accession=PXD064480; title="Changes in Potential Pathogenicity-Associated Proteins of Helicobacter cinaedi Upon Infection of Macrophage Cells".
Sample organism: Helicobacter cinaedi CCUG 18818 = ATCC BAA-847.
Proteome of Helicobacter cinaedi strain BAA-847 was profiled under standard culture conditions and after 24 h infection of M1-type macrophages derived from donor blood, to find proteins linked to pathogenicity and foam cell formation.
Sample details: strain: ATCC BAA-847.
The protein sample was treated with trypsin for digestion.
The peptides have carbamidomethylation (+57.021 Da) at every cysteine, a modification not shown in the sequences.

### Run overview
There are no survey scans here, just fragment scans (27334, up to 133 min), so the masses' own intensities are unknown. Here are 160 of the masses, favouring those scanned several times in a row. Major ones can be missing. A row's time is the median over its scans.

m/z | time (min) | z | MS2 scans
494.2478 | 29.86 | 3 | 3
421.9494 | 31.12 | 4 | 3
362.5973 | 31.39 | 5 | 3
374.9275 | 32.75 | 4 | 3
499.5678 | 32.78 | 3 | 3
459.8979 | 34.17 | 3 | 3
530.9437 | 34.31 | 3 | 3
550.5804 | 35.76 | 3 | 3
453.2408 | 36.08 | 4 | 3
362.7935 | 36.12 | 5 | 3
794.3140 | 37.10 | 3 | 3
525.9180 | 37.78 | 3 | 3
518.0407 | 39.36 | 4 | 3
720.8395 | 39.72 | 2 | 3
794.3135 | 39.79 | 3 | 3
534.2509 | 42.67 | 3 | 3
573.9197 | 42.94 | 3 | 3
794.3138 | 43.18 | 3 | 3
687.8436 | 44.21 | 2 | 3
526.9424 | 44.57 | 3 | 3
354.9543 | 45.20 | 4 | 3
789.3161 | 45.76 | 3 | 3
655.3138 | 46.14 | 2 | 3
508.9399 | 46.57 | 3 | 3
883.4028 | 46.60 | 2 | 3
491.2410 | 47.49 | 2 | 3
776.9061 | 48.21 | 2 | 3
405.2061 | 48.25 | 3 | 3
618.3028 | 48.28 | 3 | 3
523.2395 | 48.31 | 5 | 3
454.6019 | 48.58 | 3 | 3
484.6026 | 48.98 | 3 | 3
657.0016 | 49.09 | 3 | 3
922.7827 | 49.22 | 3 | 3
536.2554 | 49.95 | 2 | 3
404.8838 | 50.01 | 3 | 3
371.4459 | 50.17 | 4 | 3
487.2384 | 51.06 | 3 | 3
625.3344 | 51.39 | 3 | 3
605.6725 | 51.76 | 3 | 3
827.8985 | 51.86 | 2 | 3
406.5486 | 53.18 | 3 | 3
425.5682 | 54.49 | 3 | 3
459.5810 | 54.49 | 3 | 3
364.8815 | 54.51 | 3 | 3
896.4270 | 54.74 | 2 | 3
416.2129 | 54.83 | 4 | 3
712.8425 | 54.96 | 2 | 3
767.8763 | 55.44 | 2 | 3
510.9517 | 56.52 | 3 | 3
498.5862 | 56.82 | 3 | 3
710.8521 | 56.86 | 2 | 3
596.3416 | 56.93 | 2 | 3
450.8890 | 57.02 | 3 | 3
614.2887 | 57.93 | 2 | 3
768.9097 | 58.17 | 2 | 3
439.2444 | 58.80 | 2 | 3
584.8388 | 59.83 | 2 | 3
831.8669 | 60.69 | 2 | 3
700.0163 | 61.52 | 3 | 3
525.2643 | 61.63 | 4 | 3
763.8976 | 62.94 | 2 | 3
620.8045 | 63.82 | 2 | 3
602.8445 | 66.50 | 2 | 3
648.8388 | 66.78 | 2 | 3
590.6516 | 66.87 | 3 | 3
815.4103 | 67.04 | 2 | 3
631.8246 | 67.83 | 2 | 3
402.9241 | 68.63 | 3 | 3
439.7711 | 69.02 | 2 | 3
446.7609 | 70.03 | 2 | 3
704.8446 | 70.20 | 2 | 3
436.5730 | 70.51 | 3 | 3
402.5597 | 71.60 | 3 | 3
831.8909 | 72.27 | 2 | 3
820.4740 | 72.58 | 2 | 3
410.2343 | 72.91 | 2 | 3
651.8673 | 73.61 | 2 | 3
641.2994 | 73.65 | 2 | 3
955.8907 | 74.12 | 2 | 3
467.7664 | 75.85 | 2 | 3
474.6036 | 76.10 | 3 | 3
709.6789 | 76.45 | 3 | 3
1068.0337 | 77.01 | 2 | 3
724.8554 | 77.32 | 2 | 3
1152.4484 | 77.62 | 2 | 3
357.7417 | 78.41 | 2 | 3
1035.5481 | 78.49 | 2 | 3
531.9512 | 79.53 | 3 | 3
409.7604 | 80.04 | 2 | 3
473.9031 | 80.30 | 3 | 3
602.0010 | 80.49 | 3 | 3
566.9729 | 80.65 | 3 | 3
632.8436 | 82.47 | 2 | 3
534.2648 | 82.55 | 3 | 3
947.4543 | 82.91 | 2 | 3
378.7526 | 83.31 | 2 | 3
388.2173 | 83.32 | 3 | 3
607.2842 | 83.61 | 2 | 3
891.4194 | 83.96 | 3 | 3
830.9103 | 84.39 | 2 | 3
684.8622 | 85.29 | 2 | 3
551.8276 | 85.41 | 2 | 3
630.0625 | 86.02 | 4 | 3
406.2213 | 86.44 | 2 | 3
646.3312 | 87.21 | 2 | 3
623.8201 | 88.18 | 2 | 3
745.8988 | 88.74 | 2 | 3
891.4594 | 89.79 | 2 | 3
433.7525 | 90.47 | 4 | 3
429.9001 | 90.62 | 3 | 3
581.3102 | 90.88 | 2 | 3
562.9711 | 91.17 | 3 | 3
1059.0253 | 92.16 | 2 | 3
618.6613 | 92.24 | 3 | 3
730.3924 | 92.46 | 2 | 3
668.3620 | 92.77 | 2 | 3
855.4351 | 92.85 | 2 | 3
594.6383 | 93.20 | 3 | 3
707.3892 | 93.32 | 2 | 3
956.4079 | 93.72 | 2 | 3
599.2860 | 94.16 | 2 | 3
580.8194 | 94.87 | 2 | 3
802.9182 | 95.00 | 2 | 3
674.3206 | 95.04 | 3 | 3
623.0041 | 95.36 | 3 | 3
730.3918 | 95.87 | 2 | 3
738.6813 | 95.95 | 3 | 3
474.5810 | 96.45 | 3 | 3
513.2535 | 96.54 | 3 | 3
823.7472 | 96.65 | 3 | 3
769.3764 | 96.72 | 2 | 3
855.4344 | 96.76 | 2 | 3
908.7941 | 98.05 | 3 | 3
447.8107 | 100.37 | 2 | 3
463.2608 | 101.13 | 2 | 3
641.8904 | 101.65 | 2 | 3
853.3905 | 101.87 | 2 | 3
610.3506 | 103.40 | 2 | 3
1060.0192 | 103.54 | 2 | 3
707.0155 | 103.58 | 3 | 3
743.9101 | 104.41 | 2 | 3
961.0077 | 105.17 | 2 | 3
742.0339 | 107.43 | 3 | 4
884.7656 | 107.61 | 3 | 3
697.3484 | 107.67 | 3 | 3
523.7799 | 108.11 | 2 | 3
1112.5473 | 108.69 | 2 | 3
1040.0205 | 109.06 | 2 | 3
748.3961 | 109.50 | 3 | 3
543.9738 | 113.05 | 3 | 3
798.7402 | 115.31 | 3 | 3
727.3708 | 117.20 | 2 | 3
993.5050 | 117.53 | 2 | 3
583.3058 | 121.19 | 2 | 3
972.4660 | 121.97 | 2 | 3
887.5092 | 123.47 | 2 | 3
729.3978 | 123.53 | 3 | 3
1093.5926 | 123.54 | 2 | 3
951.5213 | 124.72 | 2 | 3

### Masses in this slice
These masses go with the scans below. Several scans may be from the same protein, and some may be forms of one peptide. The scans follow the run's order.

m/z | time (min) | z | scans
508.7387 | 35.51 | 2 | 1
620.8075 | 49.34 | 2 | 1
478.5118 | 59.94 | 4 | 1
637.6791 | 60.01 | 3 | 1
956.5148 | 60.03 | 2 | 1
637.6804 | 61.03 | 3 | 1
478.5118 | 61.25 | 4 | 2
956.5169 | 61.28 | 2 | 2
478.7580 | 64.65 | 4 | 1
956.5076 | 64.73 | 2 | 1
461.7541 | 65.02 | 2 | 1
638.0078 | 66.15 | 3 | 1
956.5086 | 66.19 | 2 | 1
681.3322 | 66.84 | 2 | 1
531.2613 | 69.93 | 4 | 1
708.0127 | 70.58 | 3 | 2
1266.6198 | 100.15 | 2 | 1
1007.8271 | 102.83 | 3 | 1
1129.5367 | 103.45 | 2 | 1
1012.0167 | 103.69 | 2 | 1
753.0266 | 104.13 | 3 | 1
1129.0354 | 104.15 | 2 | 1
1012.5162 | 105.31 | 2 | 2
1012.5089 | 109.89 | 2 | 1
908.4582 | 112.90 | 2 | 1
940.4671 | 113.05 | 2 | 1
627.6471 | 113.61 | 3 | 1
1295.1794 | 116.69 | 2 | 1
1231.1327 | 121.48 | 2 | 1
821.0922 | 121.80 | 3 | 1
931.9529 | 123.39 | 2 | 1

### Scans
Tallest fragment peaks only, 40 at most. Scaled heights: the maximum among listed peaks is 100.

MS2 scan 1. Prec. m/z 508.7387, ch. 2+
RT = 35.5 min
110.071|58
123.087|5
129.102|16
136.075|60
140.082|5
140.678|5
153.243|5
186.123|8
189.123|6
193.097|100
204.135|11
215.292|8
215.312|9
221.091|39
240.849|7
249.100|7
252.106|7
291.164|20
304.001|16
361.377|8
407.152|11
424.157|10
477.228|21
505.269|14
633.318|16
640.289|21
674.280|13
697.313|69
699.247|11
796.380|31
Marked peaks:
a2: 193.097
y7: 697.313
imm Y: 136.075
b2: 221.091
y8: 796.380
y5: 477.228
y6: 640.289
y3: 291.164
y1-H2O: 129.102
y2: 204.135
GYGE internal: 407.152
y2-H2O: 186.123
Candidates:
#1 GYVGYGESGK (99%)

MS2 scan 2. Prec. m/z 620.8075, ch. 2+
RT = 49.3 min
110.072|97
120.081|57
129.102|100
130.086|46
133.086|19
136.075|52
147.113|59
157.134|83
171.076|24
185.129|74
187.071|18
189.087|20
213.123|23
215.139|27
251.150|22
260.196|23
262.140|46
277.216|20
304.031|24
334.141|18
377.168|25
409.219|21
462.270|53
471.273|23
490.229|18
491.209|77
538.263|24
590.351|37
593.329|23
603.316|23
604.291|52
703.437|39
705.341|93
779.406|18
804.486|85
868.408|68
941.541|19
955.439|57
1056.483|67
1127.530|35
Marked peaks:
y1-H2O: 129.102
y6: 705.341
a2: 157.134
y4: 491.209
b2: 185.129
y7: 868.408
y9: 1056.483
y1: 147.113
y8: 955.439
imm Y: 136.075
y5: 604.291
y1-NH3: 130.086
y2: 262.140
y10: 1127.530
TI internal: 215.139
y3: 377.168
TS-H2O internal: 171.076
TS internal: 189.087
Candidates:
#1 IATSYTINDDK (99%)
Another precursor seems to contribute: GELHTIGATTLK (2+, m/z 620.85): b2 187.071, y2 260.196, b5 538.263, y6 590.351, y7 703.437, b8 779.406, y8 804.486, y9 941.541

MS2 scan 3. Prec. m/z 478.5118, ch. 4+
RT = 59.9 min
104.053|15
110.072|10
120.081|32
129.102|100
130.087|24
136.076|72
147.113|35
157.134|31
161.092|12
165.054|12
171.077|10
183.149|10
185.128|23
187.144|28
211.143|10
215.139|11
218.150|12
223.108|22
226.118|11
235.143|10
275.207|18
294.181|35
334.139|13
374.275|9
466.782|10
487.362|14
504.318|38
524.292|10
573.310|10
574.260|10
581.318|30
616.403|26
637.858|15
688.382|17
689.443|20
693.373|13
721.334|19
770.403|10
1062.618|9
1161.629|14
Relative to scan 2, this peptide measures about 670.42 Da heavier. Shared peaks include scan 2's b2 and y1. Shifted by that mass: scan 2's y4 to 1161.629 (y10 here).
Marked peaks:
y1-H2O: 129.102
imm Y: 136.076
y4: 504.318
y2: 294.181
y1: 147.113
imm F: 120.081
a2: 157.134
y10 2+: 581.318
TI-CO internal: 187.144
y1-NH3: 130.087
b2: 185.128
y12 2+: 688.382
y11 2+: 637.858
y10: 1161.629
TI internal: 215.139
y8 2+: 466.782
y9 2+: 524.292
PI internal: 211.143
PI-CO internal: 183.149
Candidates:
#1 IATSYTINDDKGKPIFK (99%)
Another precursor seems to contribute: MNKAEFVELVKK (3+, m/z 479.27): y2 275.207, y3 374.275, y4 487.362, y5 616.403, b6 721.334, y9 1062.618

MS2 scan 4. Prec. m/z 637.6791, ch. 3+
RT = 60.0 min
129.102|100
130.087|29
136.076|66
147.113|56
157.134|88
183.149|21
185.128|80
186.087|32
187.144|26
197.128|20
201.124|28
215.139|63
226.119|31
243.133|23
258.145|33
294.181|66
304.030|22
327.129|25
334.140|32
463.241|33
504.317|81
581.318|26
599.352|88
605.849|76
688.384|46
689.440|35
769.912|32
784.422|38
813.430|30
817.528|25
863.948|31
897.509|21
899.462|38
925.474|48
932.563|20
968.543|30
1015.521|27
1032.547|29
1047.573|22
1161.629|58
Same neutral mass as scan 3, at another charge and at about the same time. Shared peaks include that scan's b2, y1, y2, y4, y10, y10 2+ and y12 2+.
Marked peaks:
y1-H2O: 129.102
a2: 157.134
y4: 504.317
b2: 185.128
y2: 294.181
imm Y: 136.076
TI internal: 215.139
y10: 1161.629
y1: 147.113
y12 2+: 688.384
y16 2+: 899.462
y6: 689.440
y13 2+: 769.912
y15 2+: 863.948
y14 2+: 813.430
y1-NH3: 130.087
TI-CO internal: 187.144
y10 2+: 581.318
y7: 817.528
y9: 1047.573
y8: 932.563
TI-H2O internal: 197.128
Candidates:
#1 IATSYTINDDKGKPIFK (99%)

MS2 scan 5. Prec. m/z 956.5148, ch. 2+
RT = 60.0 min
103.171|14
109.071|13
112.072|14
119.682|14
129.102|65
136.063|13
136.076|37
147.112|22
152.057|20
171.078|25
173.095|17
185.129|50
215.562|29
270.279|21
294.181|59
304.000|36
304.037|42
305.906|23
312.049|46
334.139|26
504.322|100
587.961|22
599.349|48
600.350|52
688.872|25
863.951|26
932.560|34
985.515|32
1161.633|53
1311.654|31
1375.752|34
Marked peaks:
y4: 504.322
y1-H2O: 129.102
y2: 294.181
y10: 1161.633
b2: 185.129
imm Y: 136.076
y8: 932.560
y12: 1375.752
y15 2+: 863.951
y1: 147.112
Candidates:
#1 IATSYTINDDKGKPIFK isolated at M+1 (90%)

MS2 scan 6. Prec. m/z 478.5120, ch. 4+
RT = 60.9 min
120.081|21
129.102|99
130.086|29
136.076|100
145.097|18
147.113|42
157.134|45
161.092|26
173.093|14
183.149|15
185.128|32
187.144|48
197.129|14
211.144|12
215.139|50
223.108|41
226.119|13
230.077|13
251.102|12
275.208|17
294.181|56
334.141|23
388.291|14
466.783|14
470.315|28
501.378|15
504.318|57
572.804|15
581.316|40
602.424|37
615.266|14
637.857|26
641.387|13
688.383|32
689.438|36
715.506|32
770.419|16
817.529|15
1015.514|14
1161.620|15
Same precursor as scan 3. The peaks in common include that scan's y1, y2, y4, y8 2+, y10, y10 2+, y11 2+ and y12 2+.
Marked peaks:
imm Y: 136.076
y1-H2O: 129.102
y4: 504.318
y2: 294.181
TI internal: 215.139
TI-CO internal: 187.144
a2: 157.134
y1: 147.113
SY-CO internal: 223.108
y10 2+: 581.316
y6: 689.438
y12 2+: 688.383
b2: 185.128
y1-NH3: 130.086
y11 2+: 637.857
imm F: 120.081
AT-CO internal: 145.097
y10: 1161.620
PI-CO internal: 183.149
y10-NH3 2+: 572.804
y7: 817.529
TI-H2O internal: 197.129
AT internal: 173.093
y8 2+: 466.783
ND internal: 230.077
SY internal: 251.102
PI internal: 211.144
Candidates:
#1 IATSYTINDDKGKPIFK (99%)

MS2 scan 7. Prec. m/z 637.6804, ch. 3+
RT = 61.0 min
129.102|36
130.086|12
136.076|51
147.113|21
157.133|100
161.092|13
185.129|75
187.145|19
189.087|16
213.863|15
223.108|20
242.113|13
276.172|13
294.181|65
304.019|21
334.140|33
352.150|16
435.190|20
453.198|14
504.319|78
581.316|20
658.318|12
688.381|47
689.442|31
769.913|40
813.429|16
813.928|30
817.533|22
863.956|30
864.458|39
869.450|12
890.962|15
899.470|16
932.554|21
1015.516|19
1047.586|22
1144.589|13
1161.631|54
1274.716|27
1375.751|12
The same neutral mass as scan 6, at another charge and at about the same time. Recurring here: that scan's y1, y2, y4, y6, y7, y10, y10 2+ and y12 2+.
Marked peaks:
a2: 157.133
y4: 504.319
b2: 185.129
y2: 294.181
y10: 1161.631
imm Y: 136.076
y12 2+: 688.381
y13 2+: 769.913
b8: 864.458
y1-H2O: 129.102
TSY-H2O internal: 334.140
y6: 689.442
y15 2+: 863.956
y14 2+ 13C: 813.928
y11: 1274.716
y9: 1047.586
y7: 817.533
y8: 932.554
y1: 147.113
y10 2+: 581.316
y14 2+: 813.429
y16 2+: 899.470
TSY internal: 352.150
TS internal: 189.087
y16-NH3 2+: 890.962
TSYT internal: 453.198
y2-H2O: 276.172
y10-NH3: 1144.589
TS-CO internal: 161.092
y12: 1375.751
y1-NH3: 130.086
Candidates:
#1 IATSYTINDDKGKPIFK (99%)

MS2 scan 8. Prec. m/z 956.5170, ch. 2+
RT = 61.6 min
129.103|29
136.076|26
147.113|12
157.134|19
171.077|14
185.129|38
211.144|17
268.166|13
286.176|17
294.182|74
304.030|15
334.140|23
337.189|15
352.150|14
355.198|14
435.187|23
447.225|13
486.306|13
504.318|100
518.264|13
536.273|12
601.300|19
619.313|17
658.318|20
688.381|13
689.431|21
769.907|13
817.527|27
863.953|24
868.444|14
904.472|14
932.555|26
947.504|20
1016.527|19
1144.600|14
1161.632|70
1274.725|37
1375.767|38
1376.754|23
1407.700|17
Marked peaks:
y4: 504.318
y2: 294.182
y10: 1161.632
y12: 1375.767
b2: 185.129
y11: 1274.725
y1-H2O: 129.103
y7: 817.527
y8: 932.555
imm Y: 136.076
y15 2+: 863.953
TSY-H2O internal: 334.140
y6: 689.431
p-NH3 2+: 947.504
a2: 157.134
b6-H2O: 619.313
b13: 1407.700
PI internal: 211.144
b3: 286.176
y10-NH3: 1144.600
TSY internal: 352.150
b4-H2O: 355.198
y12 2+: 688.381
b3-H2O: 268.166
y13 2+: 769.907
y4-H2O: 486.306
b5-H2O: 518.264
y1: 147.113
b5: 536.273
Candidates:
#1 IATSYTINDDKGKPIFK isolated at M+1 (99%)

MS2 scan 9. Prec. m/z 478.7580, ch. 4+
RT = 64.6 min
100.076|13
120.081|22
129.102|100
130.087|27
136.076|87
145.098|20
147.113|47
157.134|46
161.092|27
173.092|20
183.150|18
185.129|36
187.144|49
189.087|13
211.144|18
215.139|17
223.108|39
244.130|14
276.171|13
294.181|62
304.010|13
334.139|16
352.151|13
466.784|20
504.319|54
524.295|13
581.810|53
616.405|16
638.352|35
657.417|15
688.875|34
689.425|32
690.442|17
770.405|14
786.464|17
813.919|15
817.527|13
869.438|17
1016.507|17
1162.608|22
Relative to scan 7, this peptide measures about 0.98 Da heavier. Shared peaks include that scan's b2, y1, y2, y4 and y7. Moved by the same mass, divided by the ion's charge: scan 7's y10 to 1162.608, y10 2+ to 581.810, y12 2+ to 688.875, y13 2+ to 770.405, y14 2+ to 813.919.
Marked peaks:
y1-H2O: 129.102
imm Y: 136.076
y2: 294.181
y4: 504.319
y10 2+: 581.810
TI-CO internal: 187.144
y1: 147.113
a2: 157.134
b2: 185.129
y11 2+: 638.352
y12 2+: 688.875
TS-CO internal: 161.092
y1-NH3: 130.087
imm F: 120.081
y10: 1162.608
y8 2+: 466.784
AT-CO internal: 145.098
AT internal: 173.092
PI-CO internal: 183.150
PI internal: 211.144
TI internal: 215.139
TSY-H2O internal: 334.139
y14 2+: 813.919
y13 2+: 770.405
DK internal: 244.130
y7: 817.527
TS internal: 189.087
TSY internal: 352.151
y2-H2O: 276.171
y9 2+: 524.295
Candidates:
#1 IATSYTIN(deam)DDKGKPIFK (99%)

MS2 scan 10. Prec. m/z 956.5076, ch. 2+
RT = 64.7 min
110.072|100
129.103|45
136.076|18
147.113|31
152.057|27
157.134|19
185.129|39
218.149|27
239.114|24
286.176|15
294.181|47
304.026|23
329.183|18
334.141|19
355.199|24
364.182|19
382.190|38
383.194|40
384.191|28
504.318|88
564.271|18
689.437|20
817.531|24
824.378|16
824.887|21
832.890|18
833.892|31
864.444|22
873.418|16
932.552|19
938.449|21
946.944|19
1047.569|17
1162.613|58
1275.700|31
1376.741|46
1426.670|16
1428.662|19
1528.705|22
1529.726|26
Same neutral mass as scan 9, in a different charge state and at about the same time. Shared peaks include that scan's b2, y1, y2, y4, y7 and y10.
Marked peaks:
y4: 504.318
y10: 1162.613
y2: 294.181
y12: 1376.741
y1-H2O: 129.103
b2: 185.129
y1: 147.113
y11: 1275.700
y7: 817.531
b4-H2O: 355.199
y15 2+: 864.444
y6: 689.437
y8: 932.552
a2: 157.134
imm Y: 136.076
b3: 286.176
Candidates:
#1 IATSYTIN(deam)DDKGKPIFK (99%)

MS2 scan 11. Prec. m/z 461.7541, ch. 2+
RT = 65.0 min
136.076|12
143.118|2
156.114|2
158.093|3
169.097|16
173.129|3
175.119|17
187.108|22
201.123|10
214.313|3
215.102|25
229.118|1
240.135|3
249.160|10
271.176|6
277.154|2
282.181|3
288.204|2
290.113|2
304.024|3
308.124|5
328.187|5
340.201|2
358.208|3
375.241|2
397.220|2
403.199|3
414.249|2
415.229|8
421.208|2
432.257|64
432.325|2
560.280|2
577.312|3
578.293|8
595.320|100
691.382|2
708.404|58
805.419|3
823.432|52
Marked peaks:
y5: 595.320
y4: 432.257
y6: 708.404
y7: 823.432
b2: 215.102
a2: 187.108
y1: 175.119
imm Y: 136.076
SI internal: 201.123
IY-CO internal: 249.160
y5-NH3: 578.293
y4-NH3: 415.229
y2-NH3: 271.176
YGS internal: 308.124
b3: 328.187
y1-NH3: 158.093
SI-CO internal: 173.129
y5-H2O: 577.312
y7-H2O: 805.419
y3-NH3: 358.208
IY internal: 277.154
y4-H2O: 414.249
y2: 288.204
YGS-H2O internal: 290.113
y6-NH3: 691.382
IYGS internal: 421.208
DI internal: 229.118
Candidates:
#1 VDIYGSIR (99%)

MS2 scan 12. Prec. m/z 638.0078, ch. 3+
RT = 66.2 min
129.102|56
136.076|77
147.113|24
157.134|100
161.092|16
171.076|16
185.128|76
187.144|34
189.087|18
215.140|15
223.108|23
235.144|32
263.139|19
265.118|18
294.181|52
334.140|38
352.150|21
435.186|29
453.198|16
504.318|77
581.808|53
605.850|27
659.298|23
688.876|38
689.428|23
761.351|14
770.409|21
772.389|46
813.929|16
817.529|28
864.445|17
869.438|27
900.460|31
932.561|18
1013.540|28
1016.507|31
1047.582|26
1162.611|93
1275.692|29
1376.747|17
The same neutral mass as scan 10, in a different charge state. Recurring here: that scan's y4, y6, y7, y8, y10, y11, y12 and y15 2+.
Marked peaks:
a2: 157.134
y10: 1162.611
y4: 504.318
imm Y: 136.076
b2: 185.128
y1-H2O: 129.102
y10 2+: 581.808
y2: 294.181
y12 2+: 688.876
TSY-H2O internal: 334.140
TI-CO internal: 187.144
y11: 1275.692
y7: 817.529
y9: 1047.582
y1: 147.113
y6: 689.428
y13 2+: 770.409
TSY internal: 352.150
y8: 932.561
TS internal: 189.087
YT internal: 265.118
y12: 1376.747
y15 2+: 864.445
TS-H2O internal: 171.076
TSYT internal: 453.198
TS-CO internal: 161.092
y14 2+: 813.929
TI internal: 215.140
Candidates:
#1 IATSYTIN(deam)DDKGKPIFK (99%)

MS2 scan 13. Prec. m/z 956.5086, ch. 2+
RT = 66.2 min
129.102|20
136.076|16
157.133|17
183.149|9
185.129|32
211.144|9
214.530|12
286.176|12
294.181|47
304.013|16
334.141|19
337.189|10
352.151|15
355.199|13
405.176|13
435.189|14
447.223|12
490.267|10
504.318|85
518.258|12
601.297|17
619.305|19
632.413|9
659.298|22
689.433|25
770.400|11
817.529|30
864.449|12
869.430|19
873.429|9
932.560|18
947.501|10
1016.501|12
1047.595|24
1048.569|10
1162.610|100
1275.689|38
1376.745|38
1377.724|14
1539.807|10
The same neutral mass as scan 9, in a different charge state, but 2 min later. Recurring here: that scan's b2, y2, y4, y7, y10 and y13 2+.
Marked peaks:
y10: 1162.610
y4: 504.318
y2: 294.181
y11: 1275.689
y12: 1376.745
b2: 185.129
y7: 817.529
y6: 689.433
y9: 1047.595
y1-H2O: 129.102
b6-H2O: 619.305
TSY-H2O internal: 334.141
y8: 932.560
a2: 157.133
imm Y: 136.076
TSY internal: 352.151
b4-H2O: 355.199
b3: 286.176
y15 2+: 864.449
b5-H2O: 518.258
y13 2+: 770.400
p-H2O 2+: 947.501
y13: 1539.807
PI internal: 211.144
PI-CO internal: 183.149
y5: 632.413
Candidates:
#1 IATSYTIN(deam)DDKGKPIFK (98%)

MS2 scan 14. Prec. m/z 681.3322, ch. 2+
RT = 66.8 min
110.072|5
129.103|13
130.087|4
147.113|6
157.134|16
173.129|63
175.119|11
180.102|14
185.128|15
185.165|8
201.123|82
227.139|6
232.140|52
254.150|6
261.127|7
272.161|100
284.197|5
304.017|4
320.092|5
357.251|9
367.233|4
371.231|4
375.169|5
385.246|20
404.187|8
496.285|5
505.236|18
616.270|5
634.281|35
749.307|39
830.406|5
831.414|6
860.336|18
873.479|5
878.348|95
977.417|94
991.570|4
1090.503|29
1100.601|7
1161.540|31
Marked peaks:
b3: 272.161
y8: 878.348
y9: 977.417
b2: 201.123
a2: 173.129
y2: 232.140
y7: 749.307
y6: 634.281
y11: 1161.540
y10: 1090.503
b4: 385.246
y5: 505.236
y8-H2O: 860.336
LA-CO internal: 157.134
LA internal: 185.128
y1: 175.119
a4: 357.251
y4: 404.187
b3-H2O: 254.150
y6-H2O: 616.270
ALV internal: 284.197
b4-H2O: 367.233
Candidates:
#1 SLALVEDETGDGR (99%)

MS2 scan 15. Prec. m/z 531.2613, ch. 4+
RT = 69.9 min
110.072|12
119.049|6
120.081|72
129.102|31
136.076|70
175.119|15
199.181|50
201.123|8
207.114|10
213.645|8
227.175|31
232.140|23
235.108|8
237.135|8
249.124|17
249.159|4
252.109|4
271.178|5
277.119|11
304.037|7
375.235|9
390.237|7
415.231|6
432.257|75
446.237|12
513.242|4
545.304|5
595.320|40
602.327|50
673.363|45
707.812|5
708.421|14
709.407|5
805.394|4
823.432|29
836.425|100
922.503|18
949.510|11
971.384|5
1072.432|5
Relative to scan 11, this peptide measures about 1199.52 Da heavier. The peaks in common include that scan's y1, y4, y5 and y7.
Marked peaks:
y4: 432.257
imm F: 120.081
imm Y: 136.076
y5: 595.320
y7: 823.432
y8: 922.503
a2: 249.124
y1: 175.119
imm H: 110.072
b2: 277.119
y3: 375.235
VH internal: 237.135
SI internal: 201.123
y4-NH3: 415.231
b9: 1072.432
b12 2+: 707.812
y2-NH3: 271.178
b8: 971.384
HN internal: 252.109
b4: 513.242
y14 2+: 805.394
Candidates:
#1 FEVHNNDDTKVDIYGSIR (99%)

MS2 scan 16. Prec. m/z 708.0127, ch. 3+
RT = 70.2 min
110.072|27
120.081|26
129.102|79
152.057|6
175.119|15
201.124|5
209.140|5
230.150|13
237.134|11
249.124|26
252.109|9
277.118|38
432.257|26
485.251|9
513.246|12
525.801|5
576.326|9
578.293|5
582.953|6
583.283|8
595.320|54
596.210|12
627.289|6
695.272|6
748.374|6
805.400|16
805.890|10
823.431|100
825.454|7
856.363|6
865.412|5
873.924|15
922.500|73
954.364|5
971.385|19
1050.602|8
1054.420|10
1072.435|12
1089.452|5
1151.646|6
Same neutral mass as scan 15, in a different charge state and at about the same time. The peaks in common include that scan's b8, b9, y1, y4, y5, y7, y8 and y14 2+.
Marked peaks:
y7: 823.431
y8: 922.500
y5: 595.320
b2: 277.118
imm H: 110.072
a2: 249.124
imm F: 120.081
y4: 432.257
b8: 971.385
y14 2+: 805.400
y15 2+: 873.924
y1: 175.119
TK internal: 230.150
b9: 1072.435
b4: 513.246
VH internal: 237.134
b9-H2O: 1054.420
a4: 485.251
y10 2+: 576.326
HN internal: 252.109
y9: 1050.602
y15 3+ 13C: 583.283
b7: 856.363
y15 3+: 582.953
y13 2+: 748.374
y10: 1151.646
b5: 627.289
b8-NH3: 954.364
y15-NH3 2+: 865.412
y9 2+: 525.801
VH-CO internal: 209.140
y5-NH3: 578.293
SI internal: 201.124
Candidates:
#1 FEVHNNDDTKVDIYGSIR (99%)

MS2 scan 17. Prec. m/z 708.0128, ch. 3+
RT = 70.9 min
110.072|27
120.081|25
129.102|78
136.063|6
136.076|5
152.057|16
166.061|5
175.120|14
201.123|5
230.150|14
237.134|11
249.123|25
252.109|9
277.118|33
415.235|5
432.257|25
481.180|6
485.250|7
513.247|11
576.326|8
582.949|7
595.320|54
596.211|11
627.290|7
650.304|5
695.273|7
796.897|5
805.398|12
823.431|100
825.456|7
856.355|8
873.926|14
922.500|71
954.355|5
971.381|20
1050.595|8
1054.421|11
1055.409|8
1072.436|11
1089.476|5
The same precursor as scan 16. Shared peaks include that scan's y5, y7, y8, y9, y10 2+, y14 2+, y15 2+ and y15 3+.
Marked peaks:
y7: 823.431
y8: 922.500
y5: 595.320
b2: 277.118
imm H: 110.072
imm F: 120.081
y4: 432.257
a2: 249.123
b8: 971.381
TK internal: 230.150
y15 2+: 873.926
y1: 175.120
y14 2+: 805.398
VH internal: 237.134
b9-H2O: 1054.421
b9: 1072.436
b4: 513.247
HN internal: 252.109
b7: 856.355
y10 2+: 576.326
y9: 1050.595
b9-NH3: 1055.409
a4: 485.250
b5: 627.290
y15 3+: 582.949
HNND internal: 481.180
imm Y: 136.076
b8-NH3: 954.355
SI internal: 201.123
b11 2+: 650.304
y4-NH3: 415.235
Candidates:
#1 FEVHNNDDTKVDIYGSIR (99%)

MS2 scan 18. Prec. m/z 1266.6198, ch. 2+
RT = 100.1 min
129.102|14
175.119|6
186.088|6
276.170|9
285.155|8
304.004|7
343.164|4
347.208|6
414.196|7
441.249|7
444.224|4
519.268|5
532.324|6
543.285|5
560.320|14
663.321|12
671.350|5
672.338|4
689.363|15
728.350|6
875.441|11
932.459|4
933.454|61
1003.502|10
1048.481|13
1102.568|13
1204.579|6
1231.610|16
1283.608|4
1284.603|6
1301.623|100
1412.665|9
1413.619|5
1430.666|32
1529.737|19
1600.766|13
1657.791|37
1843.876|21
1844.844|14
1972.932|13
Marked peaks:
y13: 1301.623
y9: 933.454
y17: 1657.791
y14: 1430.666
y18: 1843.876
y15: 1529.737
b11: 1231.610
b6: 689.363
b5: 560.320
y19: 1972.932
y10: 1048.481
b10: 1102.568
y16: 1600.766
y6: 663.321
b7: 875.441
b9: 1003.502
b2: 276.170
y14-H2O: 1412.665
ANV internal: 285.155
ANVE internal: 414.196
AN internal: 186.088
y12: 1204.579
b3: 347.208
a5: 532.324
y1: 175.119
y13-NH3: 1284.603
y4: 519.268
b6-H2O: 671.350
b8: 932.459
y13-H2O: 1283.608
b6-NH3: 672.338
b4-NH3: 444.224
NVE internal: 343.164
Candidates:
#1 FKANVEWGAVEPGVDGNVGSTGWR (98%)

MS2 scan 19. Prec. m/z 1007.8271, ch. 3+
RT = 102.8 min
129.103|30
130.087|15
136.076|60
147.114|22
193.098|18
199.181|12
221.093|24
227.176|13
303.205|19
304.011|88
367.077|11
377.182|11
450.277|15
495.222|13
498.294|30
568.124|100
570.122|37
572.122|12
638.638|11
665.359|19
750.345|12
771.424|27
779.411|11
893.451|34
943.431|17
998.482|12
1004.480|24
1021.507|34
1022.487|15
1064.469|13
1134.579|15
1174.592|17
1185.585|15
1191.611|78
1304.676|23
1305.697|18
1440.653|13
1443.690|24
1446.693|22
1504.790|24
Marked peaks:
y11: 1191.611
imm Y: 136.076
y8: 893.451
y9: 1021.507
y1-H2O: 129.103
y9-NH3: 1004.480
b2: 221.093
y12: 1304.676
y1: 147.114
y3: 303.205
y6: 665.359
a2: 193.098
y11-NH3: 1174.592
y10: 1134.579
y1-NH3: 130.087
y4: 450.277
LI internal: 227.176
b16: 1440.653
LI-CO internal: 199.181
b4: 377.182
y7: 779.411
Candidates:
#1 GYVGYGESGKAGADAGYLIGIQNNSQFGVK isolated at M+1 (90%)

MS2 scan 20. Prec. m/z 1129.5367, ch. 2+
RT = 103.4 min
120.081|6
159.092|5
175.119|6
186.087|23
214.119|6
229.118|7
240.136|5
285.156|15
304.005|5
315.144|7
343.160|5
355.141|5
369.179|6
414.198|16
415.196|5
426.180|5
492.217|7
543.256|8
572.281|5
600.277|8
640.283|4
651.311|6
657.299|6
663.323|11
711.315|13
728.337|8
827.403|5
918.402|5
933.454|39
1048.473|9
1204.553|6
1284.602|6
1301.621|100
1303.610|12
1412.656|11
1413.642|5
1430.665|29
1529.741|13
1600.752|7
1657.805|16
Marked peaks:
y13: 1301.621
y9: 933.454
y14: 1430.665
b2: 186.087
y17: 1657.805
b4: 414.198
b3: 285.156
y15: 1529.741
b7-NH3: 711.315
y6: 663.323
y14-H2O: 1412.656
y10: 1048.473
b7: 728.337
b5: 600.277
VE internal: 229.118
WGA internal: 315.144
PGVD internal: 369.179
y13-NH3: 1284.602
NV internal: 214.119
y1: 175.119
b6: 657.299
y13 2+: 651.311
VEW internal: 415.196
imm W: 159.092
y14-NH3: 1413.642
b8: 827.403
a5: 572.281
NVE internal: 343.160
Candidates:
#1 ANVEWGAVEPGVDGNVGSTGWR isolated at M+1 (99%)

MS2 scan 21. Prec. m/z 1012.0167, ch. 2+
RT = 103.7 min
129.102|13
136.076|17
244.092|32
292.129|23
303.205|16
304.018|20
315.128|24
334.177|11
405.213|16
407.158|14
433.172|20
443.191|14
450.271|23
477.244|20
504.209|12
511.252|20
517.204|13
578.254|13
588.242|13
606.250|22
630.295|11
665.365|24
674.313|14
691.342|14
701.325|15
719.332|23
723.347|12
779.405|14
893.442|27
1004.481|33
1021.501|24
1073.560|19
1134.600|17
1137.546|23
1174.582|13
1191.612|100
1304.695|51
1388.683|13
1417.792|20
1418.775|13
Marked peaks:
y11: 1191.612
y12: 1304.695
y9-NH3: 1004.481
GAD internal: 244.092
y8: 893.442
y9: 1021.501
y6: 665.365
b4: 315.128
b8: 719.332
AGY internal: 292.129
y4: 450.271
b7: 606.250
y13: 1417.792
y10: 1134.600
imm Y: 136.076
AGYL internal: 405.213
y3: 303.205
b8-H2O: 701.325
b6: 443.191
y7: 779.405
a8: 691.342
DAGY internal: 407.158
y1-H2O: 129.102
b7-H2O: 588.242
a7: 578.254
y11-NH3: 1174.582
GYL internal: 334.177
Candidates:
#1 AGADAGYLIGIQNNSQFGVK (99%)

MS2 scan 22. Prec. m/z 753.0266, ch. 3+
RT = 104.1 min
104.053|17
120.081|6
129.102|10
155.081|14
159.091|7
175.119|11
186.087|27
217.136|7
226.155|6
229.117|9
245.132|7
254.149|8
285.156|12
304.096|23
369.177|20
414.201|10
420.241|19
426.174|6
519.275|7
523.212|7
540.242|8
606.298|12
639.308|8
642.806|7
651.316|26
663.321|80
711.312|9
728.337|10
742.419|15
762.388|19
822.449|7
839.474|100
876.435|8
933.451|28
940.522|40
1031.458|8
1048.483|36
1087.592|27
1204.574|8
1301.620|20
Against scan 18, this peptide measures about 275.17 Da lighter. The peaks in common include scan 18's y1, y6, y9, y10, y12 and y13. Shifted by that mass: that scan's b5 to 285.156 (b3 here), b6 to 414.201 (b4 here), b9 to 728.337 (b7 here).
Marked peaks:
y6: 663.321
y10: 1048.483
y9: 933.451
b2: 186.087
y13 2+: 651.316
y13: 1301.620
PGVD internal: 369.177
y7: 762.388
PG internal: 155.081
y5: 606.298
b3: 285.156
y1: 175.119
b7: 728.337
b4: 414.201
b7-NH3: 711.312
VE internal: 229.117
PGV internal: 254.149
y8: 876.435
PGVDGN internal: 540.242
y12: 1204.574
y10-NH3: 1031.458
y13-NH3 2+: 642.806
imm W: 159.091
Candidates:
#1 ANVEWGAVEPGVDGNVGSTGWR (99%)

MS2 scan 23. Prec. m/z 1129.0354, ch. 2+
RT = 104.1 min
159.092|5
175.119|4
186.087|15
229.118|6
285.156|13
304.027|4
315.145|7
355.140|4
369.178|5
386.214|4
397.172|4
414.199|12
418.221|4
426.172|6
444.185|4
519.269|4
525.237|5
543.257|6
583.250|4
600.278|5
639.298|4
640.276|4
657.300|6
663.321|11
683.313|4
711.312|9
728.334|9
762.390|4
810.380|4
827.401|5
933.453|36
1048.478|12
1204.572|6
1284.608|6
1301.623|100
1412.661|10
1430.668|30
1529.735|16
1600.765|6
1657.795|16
The same neutral mass as scan 22, in a different charge state and at about the same time. Recurring here: that scan's b7, y1, y6, y7, y9, y10, y12 and y13.
Marked peaks:
y13: 1301.623
y9: 933.453
y14: 1430.668
y17: 1657.795
y15: 1529.735
b2: 186.087
b3: 285.156
y10: 1048.478
b4: 414.199
y6: 663.321
y14-H2O: 1412.661
b7: 728.334
b7-NH3: 711.312
WGA internal: 315.145
b6: 657.300
y12: 1204.572
y16: 1600.765
y13-NH3: 1284.608
VE internal: 229.118
b5: 600.278
PGVD internal: 369.178
b8: 827.401
imm W: 159.092
b8-NH3: 810.380
y7: 762.390
y1: 175.119
b4-NH3: 397.172
EWGA internal: 444.185
b6-NH3: 640.276
y3: 418.221
y4: 519.269
b5-NH3: 583.250
Candidates:
#1 ANVEWGAVEPGVDGNVGSTGWR (98%)

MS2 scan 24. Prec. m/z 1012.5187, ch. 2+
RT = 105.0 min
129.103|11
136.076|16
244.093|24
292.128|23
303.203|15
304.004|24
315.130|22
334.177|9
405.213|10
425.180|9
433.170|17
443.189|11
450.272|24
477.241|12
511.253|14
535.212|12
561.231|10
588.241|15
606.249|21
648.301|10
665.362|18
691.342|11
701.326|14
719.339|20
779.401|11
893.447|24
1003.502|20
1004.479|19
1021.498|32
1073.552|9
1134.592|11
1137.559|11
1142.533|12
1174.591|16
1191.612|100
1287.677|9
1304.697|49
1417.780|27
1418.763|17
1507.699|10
Marked peaks:
y11: 1191.612
y12: 1304.697
y9: 1021.498
y13: 1417.780
y8: 893.447
GAD internal: 244.093
y4: 450.272
AGY internal: 292.128
b4: 315.130
b7: 606.249
p-NH3 2+: 1003.502
b8: 719.339
y9-NH3: 1004.479
y6: 665.362
imm Y: 136.076
y11-NH3: 1174.591
b7-H2O: 588.241
y3: 303.203
b8-H2O: 701.326
a8: 691.342
b6: 443.189
y7: 779.401
y1-H2O: 129.103
y10: 1134.592
AGYL internal: 405.213
y12-NH3: 1287.677
GYL internal: 334.177
b6-H2O: 425.180
Candidates:
#1 AGADAGYLIGIQNNSQFGVK isolated at M+1 (99%)

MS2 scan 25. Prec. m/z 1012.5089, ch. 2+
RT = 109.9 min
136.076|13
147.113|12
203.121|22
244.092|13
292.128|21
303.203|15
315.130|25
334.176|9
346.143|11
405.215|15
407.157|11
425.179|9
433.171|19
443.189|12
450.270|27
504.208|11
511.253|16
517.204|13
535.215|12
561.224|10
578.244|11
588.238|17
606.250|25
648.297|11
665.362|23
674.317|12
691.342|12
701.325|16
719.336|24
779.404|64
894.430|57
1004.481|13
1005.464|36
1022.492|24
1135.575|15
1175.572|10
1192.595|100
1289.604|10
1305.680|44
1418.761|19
Compared with scan 21, the neutral mass is about 0.98 Da heavier. Recurring here: scan 21's b4, b6, b7, b8, y3, y4, y6 and y7. Moved by the same mass: that scan's y8 to 894.430, y9 to 1022.492, y10 to 1135.575, y11 to 1192.595, y12 to 1305.680.
Marked peaks:
y11: 1192.595
y7: 779.404
y8: 894.430
y12: 1305.680
y9-NH3: 1005.464
y4: 450.270
b7: 606.250
b4: 315.130
y9: 1022.492
b8: 719.336
y6: 665.362
AGY internal: 292.128
y13: 1418.761
b7-H2O: 588.238
b8-H2O: 701.325
y10: 1135.575
y3: 303.203
AGYL internal: 405.215
imm Y: 136.076
QN(deam) internal: 244.092
y9-H2O: 1004.481
y1: 147.113
a8: 691.342
b6: 443.189
DAGY internal: 407.157
y11-NH3: 1175.572
b6-H2O: 425.179
GYL internal: 334.176
Candidates:
#1 AGADAGYLIGIQN(deam)NSQFGVK (90%)
#2 AGADAGYLIGIQNN(deam)SQFGVK (5%)

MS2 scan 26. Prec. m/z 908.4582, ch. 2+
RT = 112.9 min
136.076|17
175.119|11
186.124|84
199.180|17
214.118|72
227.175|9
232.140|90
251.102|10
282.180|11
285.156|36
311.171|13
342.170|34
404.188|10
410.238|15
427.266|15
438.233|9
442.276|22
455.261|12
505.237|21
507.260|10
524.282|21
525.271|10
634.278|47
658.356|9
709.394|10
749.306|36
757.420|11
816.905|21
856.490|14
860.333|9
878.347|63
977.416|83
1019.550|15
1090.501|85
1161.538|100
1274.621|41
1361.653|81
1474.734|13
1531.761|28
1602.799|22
Compared with scan 14, this peptide measures about 454.25 Da heavier. The peaks in common include that scan's y4, y5, y6, y7, y8, y9, y10 and y11.
Marked peaks:
y11: 1161.538
y2: 232.140
y10: 1090.501
a2: 186.124
y9: 977.416
y13: 1361.653
b2: 214.118
y8: 878.347
y6: 634.278
y12: 1274.621
b3: 285.156
y7: 749.306
y15: 1531.761
y16: 1602.799
b6-H2O: 524.282
y5: 505.237
a5: 427.266
y14: 1474.734
b5: 455.261
y1: 175.119
y4: 404.188
b8-NH3: 709.394
b6-NH3: 525.271
y8-H2O: 860.333
b5-NH3: 438.233
Candidates:
#1 NVAGLSLALVEDETGDGR (99%)

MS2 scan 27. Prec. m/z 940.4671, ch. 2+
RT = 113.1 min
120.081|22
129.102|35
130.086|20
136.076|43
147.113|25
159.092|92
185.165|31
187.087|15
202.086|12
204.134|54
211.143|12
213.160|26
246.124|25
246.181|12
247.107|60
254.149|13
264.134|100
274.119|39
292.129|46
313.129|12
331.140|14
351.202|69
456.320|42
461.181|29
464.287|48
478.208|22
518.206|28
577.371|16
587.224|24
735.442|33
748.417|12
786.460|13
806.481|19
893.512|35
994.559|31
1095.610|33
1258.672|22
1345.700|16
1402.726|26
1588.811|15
Marked peaks:
a2: 264.134
imm W: 159.092
y3: 351.202
y2: 204.134
y4: 464.287
b2: 292.129
imm Y: 136.076
b2-H2O: 274.119
y9: 893.512
y1-H2O: 129.102
y7: 735.442
y11: 1095.610
y10: 994.559
b3-NH3: 461.181
b4-NH3: 518.206
y14: 1402.726
y1: 147.113
imm F: 120.081
b3: 478.208
y12: 1258.672
y1-NH3: 130.086
y8: 806.481
y13: 1345.700
y5: 577.371
y15: 1588.811
WGS internal: 331.140
WGS-H2O internal: 313.129
Candidates:
#1 QYWGSYTTSAGTILFGK (99%)

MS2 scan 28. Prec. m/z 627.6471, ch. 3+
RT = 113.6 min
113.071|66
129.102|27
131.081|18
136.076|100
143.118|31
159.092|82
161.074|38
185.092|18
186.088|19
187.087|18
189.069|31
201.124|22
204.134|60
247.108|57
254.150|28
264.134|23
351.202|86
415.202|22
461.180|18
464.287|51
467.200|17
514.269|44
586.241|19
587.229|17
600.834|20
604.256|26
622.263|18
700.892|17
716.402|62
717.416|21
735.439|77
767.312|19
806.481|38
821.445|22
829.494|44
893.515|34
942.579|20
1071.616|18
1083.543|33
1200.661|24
Marked peaks:
imm Y: 136.076
y3: 351.202
imm W: 159.092
y7: 735.439
y2: 204.134
y4: 464.287
y8: 806.481
y9: 893.515
y1-H2O: 129.102
b5-H2O: 604.256
a2: 264.134
b6-H2O: 767.312
b3-NH3: 461.180
b5: 622.263
Candidates:
#1 QYWGSYTTSAGTILFGK isolated at M+1 (90%)

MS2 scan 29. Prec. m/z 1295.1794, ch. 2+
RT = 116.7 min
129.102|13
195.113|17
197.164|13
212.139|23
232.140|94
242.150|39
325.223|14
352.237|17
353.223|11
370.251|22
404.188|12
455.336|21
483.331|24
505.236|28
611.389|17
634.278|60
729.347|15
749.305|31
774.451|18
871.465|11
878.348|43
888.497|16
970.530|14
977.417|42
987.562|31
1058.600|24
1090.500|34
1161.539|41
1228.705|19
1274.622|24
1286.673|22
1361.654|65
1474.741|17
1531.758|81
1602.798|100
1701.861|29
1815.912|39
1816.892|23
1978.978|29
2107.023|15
Compared with scan 26, the neutral mass is about 773.44 Da heavier. Shared peaks include that scan's y9, y10, y11, y12, y13, y14, y15 and y16. Moved by the same mass: scan 26's b2 to 987.562 (b8 here), b3 to 1058.600 (b9 here), b5 to 1228.705 (b11 here).
Marked peaks:
y16: 1602.798
y2: 232.140
y15: 1531.758
y13: 1361.654
y6: 634.278
y8: 878.348
y9: 977.417
y11: 1161.539
y18: 1815.912
IQ internal: 242.150
y10: 1090.500
y7: 749.305
b8: 987.562
y19: 1978.978
y17: 1701.861
y5: 505.236
b9: 1058.600
b4: 483.331
y12: 1274.622
p-NH3 2+: 1286.673
a4: 455.336
b11: 1228.705
b6: 774.451
b3-H2O: 352.237
y14: 1474.741
b5: 611.389
b7: 888.497
y20: 2107.023
b8-NH3: 970.530
y4: 404.188
b7-NH3: 871.465
Candidates:
#1 KIQIQYNVAGLSLALVEDETGDGR (99%)

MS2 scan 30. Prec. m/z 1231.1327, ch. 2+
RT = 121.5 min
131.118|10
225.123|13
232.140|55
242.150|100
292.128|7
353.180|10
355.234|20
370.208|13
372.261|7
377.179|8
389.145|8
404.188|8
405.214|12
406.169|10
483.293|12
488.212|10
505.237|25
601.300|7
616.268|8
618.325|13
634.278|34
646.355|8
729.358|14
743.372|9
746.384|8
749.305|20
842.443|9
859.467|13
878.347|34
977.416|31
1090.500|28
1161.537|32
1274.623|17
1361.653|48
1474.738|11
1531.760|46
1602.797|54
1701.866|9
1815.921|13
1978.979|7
Against scan 29, the neutral mass is about 128.09 Da lighter. Shared peaks include scan 29's y12, y13, y14, y15, y16, y17, y18 and y19. Moved by the same mass: scan 29's b4 to 355.234 (b3 here), b5 to 483.293 (b4 here), b6 to 646.355 (b5 here), b8 to 859.467 (b7 here).
Marked peaks:
b2: 242.150
y2: 232.140
y16: 1602.797
y13: 1361.653
y15: 1531.760
y6: 634.278
y8: 878.347
y11: 1161.537
y9: 977.416
y10: 1090.500
y5: 505.237
b3: 355.234
y7: 749.305
y12: 1274.623
y14-NH3 2+: 729.358
b2-NH3: 225.123
QIQ internal: 370.208
y18: 1815.921
b7: 859.467
b4: 483.293
IQY internal: 405.214
y14: 1474.738
y5-NH3: 488.212
QYN internal: 406.169
y17: 1701.866
b7-NH3: 842.443
b6-NH3: 743.372
y4: 404.188
y6-H2O: 616.268
b5: 646.355
YNV internal: 377.179
QY internal: 292.128
y19: 1978.979
Candidates:
#1 IQIQYNVAGLSLALVEDETGDGR (99%)

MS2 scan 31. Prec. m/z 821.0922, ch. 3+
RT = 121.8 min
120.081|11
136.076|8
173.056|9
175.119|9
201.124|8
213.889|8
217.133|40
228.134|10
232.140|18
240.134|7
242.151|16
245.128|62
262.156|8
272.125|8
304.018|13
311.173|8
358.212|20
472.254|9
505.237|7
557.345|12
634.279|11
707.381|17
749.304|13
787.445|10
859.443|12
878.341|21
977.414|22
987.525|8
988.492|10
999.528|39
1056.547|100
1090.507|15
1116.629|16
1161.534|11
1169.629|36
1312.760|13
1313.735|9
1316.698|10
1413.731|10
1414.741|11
Same neutral mass as scan 30, in a different charge state and at about the same time. The peaks in common include that scan's y2, y5, y6, y7, y8, y9, y10 and y11.
Marked peaks:
b11-H2O: 1169.629
y9: 977.414
y8: 878.341
y2: 232.140
b2: 242.151
y10: 1090.507
y7: 749.304
y11: 1161.534
y6: 634.279
VAG internal: 228.134
y1: 175.119
b9: 987.525
imm Y: 136.076
y5: 505.237
Candidates:
#1 IQIQYNVAGLSLALVEDETGDGR (99%)

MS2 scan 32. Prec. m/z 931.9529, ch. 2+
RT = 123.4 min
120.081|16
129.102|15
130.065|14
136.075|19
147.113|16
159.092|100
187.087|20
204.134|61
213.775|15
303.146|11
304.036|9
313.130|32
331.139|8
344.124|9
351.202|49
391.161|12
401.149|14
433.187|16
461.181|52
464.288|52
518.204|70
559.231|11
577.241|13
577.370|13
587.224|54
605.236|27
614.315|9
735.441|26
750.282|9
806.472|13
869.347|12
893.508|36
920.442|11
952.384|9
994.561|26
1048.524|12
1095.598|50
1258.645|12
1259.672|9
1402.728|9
Against scan 27, this peptide measures about 17.03 Da lighter. Recurring here: scan 27's y4, y5, y7, y8, y9, y10, y11 and y14. Shifted by that mass: scan 27's b3 to 461.181.
Marked peaks:
imm W: 159.092
b4: 518.204
y2: 204.134
b5-H2O: 587.224
b3: 461.181
y4: 464.288
y11: 1095.598
y3: 351.202
y9: 893.508
WGS-H2O internal: 313.130
b5: 605.236
y7: 735.441
y10: 994.561
imm Y: 136.075
a3: 433.187
imm F: 120.081
y1: 147.113
y1-H2O: 129.102
a5: 577.241
y8: 806.472
y5: 577.370
b7: 869.347
b6-H2O: 750.282
y14: 1402.728
b8-H2O: 952.384
WGS internal: 331.139
Candidates:
#1 (pyro)-QYWGSYTTSAGTILFGK (99%)

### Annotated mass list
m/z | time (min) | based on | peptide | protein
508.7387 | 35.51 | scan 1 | GYVGYGESGK | Outer membrane protein (A0AAI8QH29)
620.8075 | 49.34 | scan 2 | IATSYTINDDK | Outer membrane protein (A0AAI8QH29)
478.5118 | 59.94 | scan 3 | IATSYTINDDKGKPIFK | Outer membrane protein (A0AAI8QH29)
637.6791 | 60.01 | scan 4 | IATSYTINDDKGKPIFK | Outer membrane protein (A0AAI8QH29)
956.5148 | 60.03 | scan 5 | IATSYTINDDKGKPIFK isolated at M+1 | Outer membrane protein (A0AAI8QH29)
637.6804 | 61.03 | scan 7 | IATSYTINDDKGKPIFK | Outer membrane protein (A0AAI8QH29)
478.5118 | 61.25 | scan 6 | IATSYTINDDKGKPIFK | Outer membrane protein (A0AAI8QH29)
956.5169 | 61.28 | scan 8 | IATSYTINDDKGKPIFK isolated at M+1 | Outer membrane protein (A0AAI8QH29)
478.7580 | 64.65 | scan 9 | IATSYTIN(deam)DDKGKPIFK | Outer membrane protein (A0AAI8QH29)
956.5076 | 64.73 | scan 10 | IATSYTIN(deam)DDKGKPIFK | Outer membrane protein (A0AAI8QH29)
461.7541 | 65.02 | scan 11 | VDIYGSIR | Outer membrane protein (A0AAI8QH29)
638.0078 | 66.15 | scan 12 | IATSYTIN(deam)DDKGKPIFK | Outer membrane protein (A0AAI8QH29)
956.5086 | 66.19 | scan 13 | IATSYTIN(deam)DDKGKPIFK | Outer membrane protein (A0AAI8QH29)
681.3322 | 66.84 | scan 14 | SLALVEDETGDGR | Outer membrane protein (A0AAI8QH29)
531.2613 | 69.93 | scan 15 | FEVHNNDDTKVDIYGSIR | Outer membrane protein (A0AAI8QH29)
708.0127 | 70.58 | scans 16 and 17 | FEVHNNDDTKVDIYGSIR | Outer membrane protein (A0AAI8QH29)
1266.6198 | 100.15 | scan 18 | FKANVEWGAVEPGVDGNVGSTGWR | Outer membrane protein (A0AAI8QH29)
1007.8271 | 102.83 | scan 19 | GYVGYGESGKAGADAGYLIGIQNNSQFGVK isolated at M+1 | Outer membrane protein (A0AAI8QH29)
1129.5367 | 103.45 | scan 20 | ANVEWGAVEPGVDGNVGSTGWR isolated at M+1 | Outer membrane protein (A0AAI8QH29)
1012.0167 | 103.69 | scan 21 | AGADAGYLIGIQNNSQFGVK | Outer membrane protein (A0AAI8QH29)
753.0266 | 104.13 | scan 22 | ANVEWGAVEPGVDGNVGSTGWR | Outer membrane protein (A0AAI8QH29)
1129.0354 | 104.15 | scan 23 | ANVEWGAVEPGVDGNVGSTGWR | Outer membrane protein (A0AAI8QH29)
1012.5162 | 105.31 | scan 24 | AGADAGYLIGIQNNSQFGVK isolated at M+1 | Outer membrane protein (A0AAI8QH29)
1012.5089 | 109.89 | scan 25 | AGADAGYLIGIQN(deam)NSQFGVK (site uncertain) | Outer membrane protein (A0AAI8QH29)
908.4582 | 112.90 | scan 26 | NVAGLSLALVEDETGDGR | Outer membrane protein (A0AAI8QH29)
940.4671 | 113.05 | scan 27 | QYWGSYTTSAGTILFGK | Outer membrane protein (A0AAI8QH29)
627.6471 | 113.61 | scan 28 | QYWGSYTTSAGTILFGK isolated at M+1 | Outer membrane protein (A0AAI8QH29)
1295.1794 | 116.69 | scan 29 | KIQIQYNVAGLSLALVEDETGDGR | Outer membrane protein (A0AAI8QH29)
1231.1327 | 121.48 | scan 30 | IQIQYNVAGLSLALVEDETGDGR | Outer membrane protein (A0AAI8QH29)
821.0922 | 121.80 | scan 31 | IQIQYNVAGLSLALVEDETGDGR | Outer membrane protein (A0AAI8QH29)
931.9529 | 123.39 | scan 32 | (pyro)-QYWGSYTTSAGTILFGK | Outer membrane protein (A0AAI8QH29)

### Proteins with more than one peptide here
- Scans 1, 2, 3, 4, 5, 6, 7, 8, 9, 10, 11, 12, 13, 14, 15, 16, 17, 18, 19, 20, 21, 22, 23, 24, 25, 26, 27, 28, 29, 30, 31 and 32: 14 peptides of Outer membrane protein (HCBAA847_1133, A0AAI8QH29). These scans cover residues 21-68, 74-114, 147-170 and 184-200 of its 389 residues.